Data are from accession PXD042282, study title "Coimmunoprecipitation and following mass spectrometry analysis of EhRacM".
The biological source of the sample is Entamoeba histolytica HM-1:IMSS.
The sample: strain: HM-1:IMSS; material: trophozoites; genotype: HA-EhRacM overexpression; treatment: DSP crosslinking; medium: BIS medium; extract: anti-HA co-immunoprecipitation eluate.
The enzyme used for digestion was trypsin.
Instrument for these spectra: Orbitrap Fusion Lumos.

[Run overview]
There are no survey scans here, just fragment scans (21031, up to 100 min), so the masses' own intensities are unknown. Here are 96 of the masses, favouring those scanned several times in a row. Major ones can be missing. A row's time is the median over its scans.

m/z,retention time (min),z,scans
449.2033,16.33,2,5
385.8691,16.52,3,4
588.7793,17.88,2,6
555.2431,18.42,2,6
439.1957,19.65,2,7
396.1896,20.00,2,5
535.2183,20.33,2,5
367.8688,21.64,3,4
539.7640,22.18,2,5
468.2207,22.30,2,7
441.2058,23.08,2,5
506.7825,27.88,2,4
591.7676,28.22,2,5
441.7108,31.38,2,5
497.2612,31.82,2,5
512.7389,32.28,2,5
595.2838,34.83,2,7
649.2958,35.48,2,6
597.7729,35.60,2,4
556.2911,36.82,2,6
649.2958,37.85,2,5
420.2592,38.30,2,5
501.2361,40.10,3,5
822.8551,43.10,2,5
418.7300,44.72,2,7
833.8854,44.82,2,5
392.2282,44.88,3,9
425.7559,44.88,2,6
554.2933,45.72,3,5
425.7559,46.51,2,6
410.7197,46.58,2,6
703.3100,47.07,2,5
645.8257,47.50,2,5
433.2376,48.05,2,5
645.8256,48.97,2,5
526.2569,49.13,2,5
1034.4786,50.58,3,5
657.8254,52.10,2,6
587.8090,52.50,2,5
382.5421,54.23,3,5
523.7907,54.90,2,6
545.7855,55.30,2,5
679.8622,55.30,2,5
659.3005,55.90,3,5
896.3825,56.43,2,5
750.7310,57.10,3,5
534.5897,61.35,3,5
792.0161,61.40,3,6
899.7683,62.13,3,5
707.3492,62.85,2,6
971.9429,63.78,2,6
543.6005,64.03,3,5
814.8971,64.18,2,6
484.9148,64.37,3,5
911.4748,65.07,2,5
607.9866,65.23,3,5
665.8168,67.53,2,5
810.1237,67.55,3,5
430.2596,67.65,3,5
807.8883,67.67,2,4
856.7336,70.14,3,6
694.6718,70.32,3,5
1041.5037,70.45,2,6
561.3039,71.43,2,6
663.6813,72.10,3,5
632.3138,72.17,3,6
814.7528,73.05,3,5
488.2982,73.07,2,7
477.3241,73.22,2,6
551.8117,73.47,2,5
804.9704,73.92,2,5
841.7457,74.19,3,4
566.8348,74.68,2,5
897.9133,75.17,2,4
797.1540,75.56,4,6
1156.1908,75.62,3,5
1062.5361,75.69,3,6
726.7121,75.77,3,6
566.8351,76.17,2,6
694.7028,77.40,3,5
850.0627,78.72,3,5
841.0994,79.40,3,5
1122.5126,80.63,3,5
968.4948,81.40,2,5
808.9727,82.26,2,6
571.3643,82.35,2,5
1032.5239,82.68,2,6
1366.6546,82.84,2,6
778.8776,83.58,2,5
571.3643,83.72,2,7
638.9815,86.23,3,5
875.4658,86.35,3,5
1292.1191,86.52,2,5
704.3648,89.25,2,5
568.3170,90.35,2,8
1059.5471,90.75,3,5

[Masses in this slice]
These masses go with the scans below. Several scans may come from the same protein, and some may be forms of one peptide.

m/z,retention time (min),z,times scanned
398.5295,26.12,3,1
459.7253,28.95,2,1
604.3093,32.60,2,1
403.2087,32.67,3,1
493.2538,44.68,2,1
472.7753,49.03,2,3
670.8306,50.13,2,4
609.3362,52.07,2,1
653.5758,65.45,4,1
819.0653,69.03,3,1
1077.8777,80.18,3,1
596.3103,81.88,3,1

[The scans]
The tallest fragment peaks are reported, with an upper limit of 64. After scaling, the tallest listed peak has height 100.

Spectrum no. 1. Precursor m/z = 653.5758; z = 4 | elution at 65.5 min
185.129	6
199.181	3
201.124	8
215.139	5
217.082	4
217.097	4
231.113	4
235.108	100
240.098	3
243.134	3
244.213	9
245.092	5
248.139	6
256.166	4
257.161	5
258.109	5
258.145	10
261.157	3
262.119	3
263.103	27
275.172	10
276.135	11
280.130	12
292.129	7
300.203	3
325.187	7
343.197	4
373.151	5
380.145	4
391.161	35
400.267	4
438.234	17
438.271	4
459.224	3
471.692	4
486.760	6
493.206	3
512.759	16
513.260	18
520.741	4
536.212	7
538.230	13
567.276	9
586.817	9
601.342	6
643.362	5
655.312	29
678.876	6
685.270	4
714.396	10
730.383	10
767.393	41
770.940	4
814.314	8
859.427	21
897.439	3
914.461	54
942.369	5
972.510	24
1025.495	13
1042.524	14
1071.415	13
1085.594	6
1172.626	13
Fragment matches:
  972.51 y8+
  859.43 y7+
  1071.42 b9+
  1172.63 y10+
  714.40 y13++
  730.38 y6+
  586.82 y10++
  814.31 b7+
  536.21 b9++
  601.34 y5+
  678.88 y12++
  486.76 y8++
  1085.59 y9+
  643.36 y11++
  942.37 b8+
  471.69 b8++
  400.27 y3+
  770.94 y14++
  256.17 internal-IAA
  685.27 b6+
  343.20 internal-AALS
Best hit: TAHNC[Carbamidomethyl]TEQEIAALSIIEESNPKR
Estimated confidence: very high, 99%
Apparently also in the isolation window: DFQFISEYQK, charge 2, m/z 652.81; its peaks: b2+ 263.10, y2+ 275.17, b3+ 391.16, y3+ 438.23, b4+ 538.23, y4+ 567.28, y6+ 767.39, y7+ 914.46, y8+ 1042.52

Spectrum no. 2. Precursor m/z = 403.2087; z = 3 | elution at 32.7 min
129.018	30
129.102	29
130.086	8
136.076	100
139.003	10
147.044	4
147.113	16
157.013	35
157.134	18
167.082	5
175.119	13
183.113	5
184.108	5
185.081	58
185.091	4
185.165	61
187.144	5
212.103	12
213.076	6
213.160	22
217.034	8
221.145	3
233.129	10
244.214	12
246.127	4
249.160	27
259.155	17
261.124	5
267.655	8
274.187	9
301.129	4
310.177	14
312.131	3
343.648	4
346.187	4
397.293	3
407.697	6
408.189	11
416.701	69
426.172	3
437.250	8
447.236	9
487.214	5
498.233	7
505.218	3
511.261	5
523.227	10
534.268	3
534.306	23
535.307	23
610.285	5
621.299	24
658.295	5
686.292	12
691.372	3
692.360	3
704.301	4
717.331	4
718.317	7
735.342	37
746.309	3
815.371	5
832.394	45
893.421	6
Fragment matches:
  136.08 immonium Y
  416.70 y7++
  185.17 a2+
  832.39 y7+
  735.34 y6+
  129.10 y1-H2O+
  621.30 y5+
  213.16 b2+
  147.11 y1+
  310.18 y2+
  212.10 internal-PN
  686.29 internal-PNSSHY
  408.19 y7-NH3++
  233.13 internal-YP-CO
  523.23 internal-PNSSH
  447.24 y3+
  130.09 y1-NH3+
  498.23 y8++
  718.32 y6-NH3+
  407.70 y7-H2O++
  184.11 internal-PN-CO
  815.37 y7-NH3+
  261.12 internal-YP
  717.33 y6-H2O+
  301.13 internal-HY
  426.17 internal-NSSH
  312.13 internal-SSH
  534.27 y4+
Best hit: VLYPNSSHYK
Estimated confidence: very high, 99%

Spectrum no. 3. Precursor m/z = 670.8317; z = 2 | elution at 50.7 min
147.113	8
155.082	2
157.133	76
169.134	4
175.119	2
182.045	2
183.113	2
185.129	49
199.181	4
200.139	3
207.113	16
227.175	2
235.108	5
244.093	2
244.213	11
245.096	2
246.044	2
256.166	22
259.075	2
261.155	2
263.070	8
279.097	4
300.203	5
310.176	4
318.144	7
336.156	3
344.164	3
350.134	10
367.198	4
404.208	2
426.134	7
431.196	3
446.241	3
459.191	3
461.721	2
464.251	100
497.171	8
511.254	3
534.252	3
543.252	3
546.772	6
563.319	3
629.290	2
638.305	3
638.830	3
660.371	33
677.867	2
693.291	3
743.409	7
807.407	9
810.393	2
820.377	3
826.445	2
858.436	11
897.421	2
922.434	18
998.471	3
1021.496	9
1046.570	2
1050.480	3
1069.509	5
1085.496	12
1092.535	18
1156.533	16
Fragment matches:
  464.25 y4+
  157.13 a2+
  185.13 b2+
  660.37 y6+
  256.17 b3+
  922.43 y8+
  1092.54 y10-CH4SO+
  1156.53 y10+
  207.11 internal-AY-CO
  1085.50 y9+
  858.44 y8-CH4SO+
  350.13 internal-AYD
  1021.50 y9-CH4SO+
  807.41 y7+
  263.07 internal-DM[Oxidation]
  147.11 y1+
  497.17 internal-AYDM[Oxidation]
  318.14 internal-PGY
  743.41 y7-CH4SO+
  426.13 internal-YDM[Oxidation]
  235.11 internal-AY
  279.10 internal-YD
  367.20 y3+
  310.18 y2+
  511.25 y9-CH4SO++
  534.25 b5+
  543.25 y9++
  446.24 y4-H2O+
  563.32 y5+
  459.19 internal-DM[Oxidation]PV
  344.16 internal-M[Oxidation]PV
  638.83 precursor-CH4SO++
  245.10 internal-M[Oxidation]P
  404.21 y7++
  155.08 internal-PG
  461.72 y8++
Best hit: AIAYDM[Oxidation]PVPGYK
Estimated confidence: very high, 99%

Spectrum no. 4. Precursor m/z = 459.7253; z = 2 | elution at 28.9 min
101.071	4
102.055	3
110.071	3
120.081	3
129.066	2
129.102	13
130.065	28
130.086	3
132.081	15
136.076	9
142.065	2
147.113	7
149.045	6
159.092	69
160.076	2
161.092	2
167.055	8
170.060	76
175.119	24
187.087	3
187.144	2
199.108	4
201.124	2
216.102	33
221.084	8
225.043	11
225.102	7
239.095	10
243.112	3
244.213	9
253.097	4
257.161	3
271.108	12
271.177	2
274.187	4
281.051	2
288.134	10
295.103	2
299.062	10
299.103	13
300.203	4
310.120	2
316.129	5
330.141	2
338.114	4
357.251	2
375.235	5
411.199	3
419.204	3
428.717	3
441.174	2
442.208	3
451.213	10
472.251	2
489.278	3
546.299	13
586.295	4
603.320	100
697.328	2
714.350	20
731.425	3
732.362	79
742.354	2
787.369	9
Fragment matches:
  603.32 y6+
  732.36 y7+
  159.09 immonium W
  175.12 y1+
  714.35 y7-H2O+
  546.30 y5+
  288.13 a2+
  451.21 precursor-NH3++
  316.13 b2+
  375.24 y3+
  274.19 y2+
  586.30 y6-NH3+
  102.06 immonium E
  489.28 y4+
  257.16 y2-NH3+
  330.14 internal-GGNT
  472.25 y4-NH3+
  201.12 internal-TV
Best hit: WEGGNTVR
Estimated confidence: very high, 99%

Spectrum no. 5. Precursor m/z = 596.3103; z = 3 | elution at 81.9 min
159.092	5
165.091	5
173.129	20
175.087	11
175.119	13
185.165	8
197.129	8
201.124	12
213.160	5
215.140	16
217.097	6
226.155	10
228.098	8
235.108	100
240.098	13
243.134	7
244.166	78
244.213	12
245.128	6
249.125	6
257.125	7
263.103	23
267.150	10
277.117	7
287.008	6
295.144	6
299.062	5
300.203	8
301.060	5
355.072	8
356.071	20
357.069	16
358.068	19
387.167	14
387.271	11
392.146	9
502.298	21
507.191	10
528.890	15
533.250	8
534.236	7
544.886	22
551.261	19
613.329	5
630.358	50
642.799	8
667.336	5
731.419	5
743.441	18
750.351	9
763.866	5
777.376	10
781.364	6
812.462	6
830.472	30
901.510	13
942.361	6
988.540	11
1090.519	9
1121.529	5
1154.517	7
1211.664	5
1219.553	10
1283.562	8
Fragment matches:
  630.36 y5+
  830.47 y7+
  502.30 y4+
  551.26 b4+
  743.44 y6+
  387.17 b3-NH3+
  240.10 b2-NH3+
  175.12 y1+
  901.51 y8+
  387.27 y3+
  988.54 y9+
  533.25 b4-H2O+
  257.13 b2+
  534.24 b4-NH3+
  812.46 y7-H2O+
  781.36 b6-H2O+
  613.33 y5-NH3+
Best hit: QQFFFTSASLQDIVR
Estimated confidence: very high, 99%

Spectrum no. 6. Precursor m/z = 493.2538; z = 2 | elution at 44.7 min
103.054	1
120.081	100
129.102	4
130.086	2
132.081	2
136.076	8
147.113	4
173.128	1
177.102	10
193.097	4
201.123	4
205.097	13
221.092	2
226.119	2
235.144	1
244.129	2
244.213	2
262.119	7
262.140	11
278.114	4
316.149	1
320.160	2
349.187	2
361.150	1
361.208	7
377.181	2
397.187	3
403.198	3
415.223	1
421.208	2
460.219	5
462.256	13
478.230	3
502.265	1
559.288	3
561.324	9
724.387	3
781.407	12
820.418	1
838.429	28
Fragment matches:
  120.08 immonium F
  838.43 y8+
  462.26 y4+
  205.10 b2+
  781.41 y7+
  262.14 y2+
  177.10 a2+
  561.32 y5+
  136.08 immonium Y
  262.12 b3+
  361.21 y3+
  147.11 y1+
  278.11 internal-GGY
  201.12 internal-VT
  129.10 y1-H2O+
  193.10 internal-GY-CO
  724.39 y6+
  130.09 y1-NH3+
  221.09 internal-GY
  421.21 internal-GYVT
  377.18 internal-GGYV
  244.13 y2-H2O+
  320.16 internal-GYV
  316.15 internal-TVD
  820.42 y8-H2O+
  173.13 internal-VT-CO
Best hit: FGGYVTVDK
Estimated confidence: very high, 99%

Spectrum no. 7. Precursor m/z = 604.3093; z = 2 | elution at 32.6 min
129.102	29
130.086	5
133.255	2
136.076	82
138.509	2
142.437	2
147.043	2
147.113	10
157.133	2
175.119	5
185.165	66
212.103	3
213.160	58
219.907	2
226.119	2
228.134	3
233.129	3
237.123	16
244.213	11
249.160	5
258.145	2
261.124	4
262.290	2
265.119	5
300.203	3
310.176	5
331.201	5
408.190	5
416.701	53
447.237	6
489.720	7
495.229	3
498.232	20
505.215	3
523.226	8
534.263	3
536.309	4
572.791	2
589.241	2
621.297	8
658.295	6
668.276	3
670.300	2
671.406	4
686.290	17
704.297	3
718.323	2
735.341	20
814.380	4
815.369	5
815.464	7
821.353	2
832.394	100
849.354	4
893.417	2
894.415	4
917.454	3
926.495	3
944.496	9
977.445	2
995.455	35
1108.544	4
The same neutral mass as scan 2, at another charge and at about the same time. Shared peaks include scan 2's y2+, y3+, y4+, y5+, y6+, y7+, y7++ and y8++.
Fragment matches:
  832.39 y7+
  136.08 immonium Y
  185.17 a2+
  213.16 b2+
  416.70 y7++
  995.46 y8+
  129.10 y1-H2O+
  498.23 y8++
  735.34 y6+
  686.29 internal-PNSSHY
  147.11 y1+
  621.30 y5+
  523.23 internal-PNSSH
  489.72 y8-NH3++
  447.24 y3+
  408.19 y7-NH3++
  815.37 y7-NH3+
  130.09 y1-NH3+
  310.18 y2+
  814.38 y7-H2O+
  1108.54 y9+
  261.12 internal-YP
  233.13 internal-YP-CO
  212.10 internal-PN
  534.26 y4+
  977.45 y8-H2O+
Best hit: VLYPNSSHYK
Estimated confidence: very high, 99%

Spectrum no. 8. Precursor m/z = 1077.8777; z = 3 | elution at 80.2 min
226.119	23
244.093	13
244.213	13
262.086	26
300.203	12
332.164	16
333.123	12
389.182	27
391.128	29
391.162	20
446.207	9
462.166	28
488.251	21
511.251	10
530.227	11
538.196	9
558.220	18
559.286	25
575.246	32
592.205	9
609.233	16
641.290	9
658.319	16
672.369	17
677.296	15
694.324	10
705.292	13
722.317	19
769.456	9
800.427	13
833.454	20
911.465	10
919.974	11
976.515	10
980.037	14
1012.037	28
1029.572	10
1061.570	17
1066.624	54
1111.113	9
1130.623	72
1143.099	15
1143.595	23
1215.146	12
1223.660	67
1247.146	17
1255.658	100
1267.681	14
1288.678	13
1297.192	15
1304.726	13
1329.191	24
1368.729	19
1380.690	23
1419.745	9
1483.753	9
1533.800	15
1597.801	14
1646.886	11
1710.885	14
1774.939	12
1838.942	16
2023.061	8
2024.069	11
Fragment matches:
  1255.66 y22++
  1130.62 y10+
  1223.66 y22-CH4SO++
  1066.62 y10-CH4SO+
  575.25 b5+
  391.13 internal-M[Oxidation]NE
  1012.04 y18++
  462.17 internal-AM[Oxidation]NE
  389.18 internal-PQY
  262.09 internal-M[Oxidation]N
  559.29 internal-PQYVA
  1329.19 y23++
  1143.60 y20++ isotope
  226.12 internal-PQ
  488.25 internal-PQYV
  391.16 internal-NEF
  833.45 y7+
  1368.73 y12+
  722.32 b6+
  558.22 b5-NH3+
  1247.15 y22-NH3++
  1061.57 y19++
  672.37 internal-PQYVAI
  332.16 b3+
  1838.94 y16+
  658.32 b6-CH4SO+
  1297.19 y23-CH4SO++
  1533.80 y14-CH4SO+
  1143.10 y20++
  1597.80 y14+
  980.04 y18-CH4SO++
  1710.89 y15+
  1267.68 y11+
  705.29 b6-NH3+
  1304.73 y12-CH4SO+
  244.09 internal-NE
  333.12 internal-AM[Oxidation]N
  1774.94 y16-CH4SO+
  2024.07 y18+ isotope
  1646.89 y15-CH4SO+
  919.97 y16++
  976.52 y17++
  511.25 b5-CH4SO+
  1029.57 y19-CH4SO++
  911.47 y16-NH3++
  694.32 a6+
  769.46 y7-CH4SO+
  538.20 internal-M[Oxidation]NEF
  1483.75 y13+
  446.21 b4+
  2023.06 y18+
Best hit: IAM[Oxidation]NEFPQYVAIQLNDTHPTVGVLELM[Oxidation]R
Estimated confidence: very high, 99%

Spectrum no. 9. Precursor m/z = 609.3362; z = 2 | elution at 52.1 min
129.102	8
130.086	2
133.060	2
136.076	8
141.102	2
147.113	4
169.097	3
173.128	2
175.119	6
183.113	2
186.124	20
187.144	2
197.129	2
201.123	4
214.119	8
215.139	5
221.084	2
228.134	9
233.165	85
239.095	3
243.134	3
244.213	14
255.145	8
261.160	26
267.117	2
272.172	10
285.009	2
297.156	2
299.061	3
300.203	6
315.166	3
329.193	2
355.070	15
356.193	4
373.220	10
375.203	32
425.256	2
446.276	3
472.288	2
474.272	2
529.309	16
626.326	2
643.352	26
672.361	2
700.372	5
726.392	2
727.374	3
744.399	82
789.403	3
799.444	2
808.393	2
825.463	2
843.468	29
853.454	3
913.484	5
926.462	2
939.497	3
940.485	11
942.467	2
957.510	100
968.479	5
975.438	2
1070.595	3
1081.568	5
Fragment matches:
  957.51 y9+
  233.17 a2+
  744.40 y7+
  375.20 b3+
  843.47 y8+
  261.16 b2+
  643.35 y6+
  186.12 internal-NV-CO
  529.31 y5+
  940.49 y9-NH3+
  373.22 y3+
  272.17 y2+
  228.13 internal-IN
  214.12 internal-NV
  255.15 y2-NH3+
  175.12 y1+
  356.19 y3-NH3+
  201.12 internal-VT
  727.37 y7-NH3+
  446.28 a4+
  1070.60 y10+
  315.17 internal-NVT
  939.50 y9-H2O+
  472.29 y4+
  726.39 y7-H2O+
  474.27 b4+
  626.33 y6-NH3+
  297.16 internal-NVT-H2O
  183.11 internal-VT-H2O
  173.13 internal-VT-CO
  825.46 y8-H2O+
Best hit: FINVTNGVTPR
Estimated confidence: very high, 99%

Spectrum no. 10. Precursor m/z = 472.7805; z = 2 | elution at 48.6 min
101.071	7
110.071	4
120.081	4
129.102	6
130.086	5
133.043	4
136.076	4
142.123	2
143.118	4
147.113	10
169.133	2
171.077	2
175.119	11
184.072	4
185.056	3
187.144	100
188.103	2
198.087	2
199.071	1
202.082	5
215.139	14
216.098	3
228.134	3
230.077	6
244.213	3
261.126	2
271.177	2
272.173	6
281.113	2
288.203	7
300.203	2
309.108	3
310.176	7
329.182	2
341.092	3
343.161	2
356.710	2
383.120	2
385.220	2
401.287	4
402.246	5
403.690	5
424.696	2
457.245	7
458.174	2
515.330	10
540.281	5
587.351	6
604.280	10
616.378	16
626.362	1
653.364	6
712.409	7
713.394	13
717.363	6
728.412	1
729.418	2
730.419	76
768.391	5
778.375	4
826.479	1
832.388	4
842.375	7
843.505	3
Fragment matches:
  187.14 a2+
  730.42 y6+
  616.38 y5+
  215.14 b2+
  713.39 y6-NH3+
  175.12 y1+
  515.33 y4+
  288.20 y2+
  712.41 y6-H2O+
  402.25 y3+
  228.13 internal-LN
  216.10 internal-NT
  843.51 y7+
  385.22 y3-NH3+
  356.71 y6-H2O++
  271.18 y2-NH3+
  329.18 b3+
  198.09 internal-NT-H2O
  188.10 internal-NT-CO
  826.48 y7-NH3+
Best hit: TLNTLNLR
Estimated confidence: very high, 99%
Apparently also in the isolation window: NDLM[Oxidation]FYK, charge 2, m/z 473.72; its peaks: y1+ 147.11, b2+ 230.08, y2+ 310.18, b3+ 343.16, y3+ 457.25, y4+ 604.28, y5+ 717.36, y6+ 832.39

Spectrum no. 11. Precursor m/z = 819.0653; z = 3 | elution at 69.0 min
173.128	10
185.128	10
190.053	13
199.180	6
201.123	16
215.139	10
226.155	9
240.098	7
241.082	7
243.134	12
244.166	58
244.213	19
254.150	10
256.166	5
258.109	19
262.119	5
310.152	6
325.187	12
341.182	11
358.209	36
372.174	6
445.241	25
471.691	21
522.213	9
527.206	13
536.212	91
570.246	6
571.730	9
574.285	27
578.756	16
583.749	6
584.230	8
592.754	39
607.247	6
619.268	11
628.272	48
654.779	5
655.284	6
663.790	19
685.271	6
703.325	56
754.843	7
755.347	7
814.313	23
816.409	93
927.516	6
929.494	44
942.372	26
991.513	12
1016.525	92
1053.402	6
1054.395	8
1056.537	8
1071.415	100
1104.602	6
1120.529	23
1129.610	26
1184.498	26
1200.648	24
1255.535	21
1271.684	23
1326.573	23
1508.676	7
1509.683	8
Against scan 1, this peptide measures about 156.10 Da lighter. The peaks in common include that scan's b6+, b7+, b8+, b8++, b9+ and b9++. Moved by the same mass: scan 1's y3+ to 244.17 (y2+ here), y5+ to 445.24 (y4+ here), y6+ to 574.29 (y5+ here), y7+ to 703.33 (y6+ here), y8+ to 816.41 (y7+ here).
Fragment matches:
  1071.42 b9+
  816.41 y7+
  1016.53 y9+
  536.21 b9++
  244.17 y2+
  703.33 y6+
  628.27 b11++
  929.49 y8+
  592.75 b10++
  358.21 y3+
  574.29 y5+
  942.37 b8+
  1129.61 y10+
  1184.50 b10+
  445.24 y4+
  1200.65 y11+
  814.31 b7+
  1326.57 b12+
  1271.68 y12+
  471.69 b8++
  1255.54 b11+
  258.11 internal-EQ
  663.79 b12++
  201.12 internal-LS
  527.21 b9-H2O++
  243.13 internal-EI
  619.27 b11-H2O++
  341.18 y3-NH3+
  185.13 internal-IA
  173.13 internal-LS-CO
  215.14 internal-EI-CO
  226.16 y2-H2O+
  1054.40 b9-NH3+
  584.23 b5+
  1509.68 b14-H2O+ isotope
  240.10 internal-EQ-H2O
  1508.68 b14-H2O+
  755.35 b14-H2O++ isotope
  754.84 b14-H2O++
  310.15 b3+
  685.27 b6+
  1053.40 b9-H2O+
  583.75 b10-H2O++
  372.17 internal-IEE
  256.17 internal-IAA
Best hit: TAHNC[Carbamidomethyl]TEQEIAALSIIEESNPK
Estimated confidence: very high, 99%

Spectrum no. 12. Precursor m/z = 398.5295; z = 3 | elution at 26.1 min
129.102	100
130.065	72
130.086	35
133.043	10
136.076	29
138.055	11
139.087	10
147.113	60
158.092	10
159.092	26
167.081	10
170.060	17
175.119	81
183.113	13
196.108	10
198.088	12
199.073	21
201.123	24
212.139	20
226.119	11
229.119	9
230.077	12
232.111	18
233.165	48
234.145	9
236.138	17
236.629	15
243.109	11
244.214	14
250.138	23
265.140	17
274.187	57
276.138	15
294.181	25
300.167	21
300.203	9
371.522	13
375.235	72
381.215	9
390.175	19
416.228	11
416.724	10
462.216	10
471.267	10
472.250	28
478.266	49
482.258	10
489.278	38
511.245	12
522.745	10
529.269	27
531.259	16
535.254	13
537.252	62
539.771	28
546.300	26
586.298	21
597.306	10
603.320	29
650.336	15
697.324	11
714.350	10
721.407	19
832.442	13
Relative to scan 4, this peptide measures about 275.13 Da heavier. Recurring here: scan 4's y1+, y2+, y3+, y4+, y5+ and y6+.
Fragment matches:
  175.12 y1+
  375.24 y3+
  274.19 y2+
  489.28 y4+
  603.32 y6+
  472.25 y4-NH3+
  529.27 y5-NH3+
  159.09 immonium W
  546.30 y5+
  586.30 y6-NH3+
  212.14 b2-CH4SO+
  265.14 y5-NH3++
  236.14 y4-H2O++
  236.63 y4-NH3++
  276.14 b2+
  158.09 y1-NH3+
  471.27 y4-H2O+
  462.22 b3+
  714.35 y7-H2O+
Best hit: M[Oxidation]KWEGGNTVR
Estimated confidence: very high, 99%

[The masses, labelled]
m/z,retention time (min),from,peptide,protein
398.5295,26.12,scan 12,M[Oxidation]KWEGGNTVR,"Alpha-1,4 glucan phosphorylase (C4LWJ2)"
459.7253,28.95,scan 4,WEGGNTVR,"Alpha-1,4 glucan phosphorylase (C4LWJ2)"
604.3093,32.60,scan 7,VLYPNSSHYK,"Alpha-1,4 glucan phosphorylase (C4LWJ2)"
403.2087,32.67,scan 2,VLYPNSSHYK,"Alpha-1,4 glucan phosphorylase (C4LWJ2)"
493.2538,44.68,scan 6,FGGYVTVDK,"Alpha-1,4 glucan phosphorylase (C4LWJ2)"
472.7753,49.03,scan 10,TLNTLNLR,"Alpha-1,4 glucan phosphorylase (C4LWJ2)"
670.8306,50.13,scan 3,AIAYDM[Oxidation]PVPGYK,"Alpha-1,4 glucan phosphorylase (C4LWJ2)"
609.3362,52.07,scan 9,FINVTNGVTPR,"Alpha-1,4 glucan phosphorylase (C4LWJ2)"
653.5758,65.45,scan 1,TAHNC[Carbamidomethyl]TEQEIAALSIIEESNPKR,"Alpha-1,4 glucan phosphorylase (C4LWJ2)"
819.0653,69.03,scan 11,TAHNC[Carbamidomethyl]TEQEIAALSIIEESNPK,"Alpha-1,4 glucan phosphorylase (C4LWJ2)"
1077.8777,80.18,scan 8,IAM[Oxidation]NEFPQYVAIQLNDTHPTVGVLELM[Oxidation]R,"Alpha-1,4 glucan phosphorylase (C4LWJ2)"
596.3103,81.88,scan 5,QQFFFTSASLQDIVR,"Alpha-1,4 glucan phosphorylase (C4LWJ2)"

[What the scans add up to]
- Scans 1, 2, 3, 4, 5, 6, 7, 8, 9, 10, 11 and 12: 11 peptides of Alpha-1,4 glucan phosphorylase (EHI_096830, C4LWJ2). These scans cover residues 237-245, 250-279, 318-327, 335-349, 356-383, 448-470 and 511-521 of its 884 residues.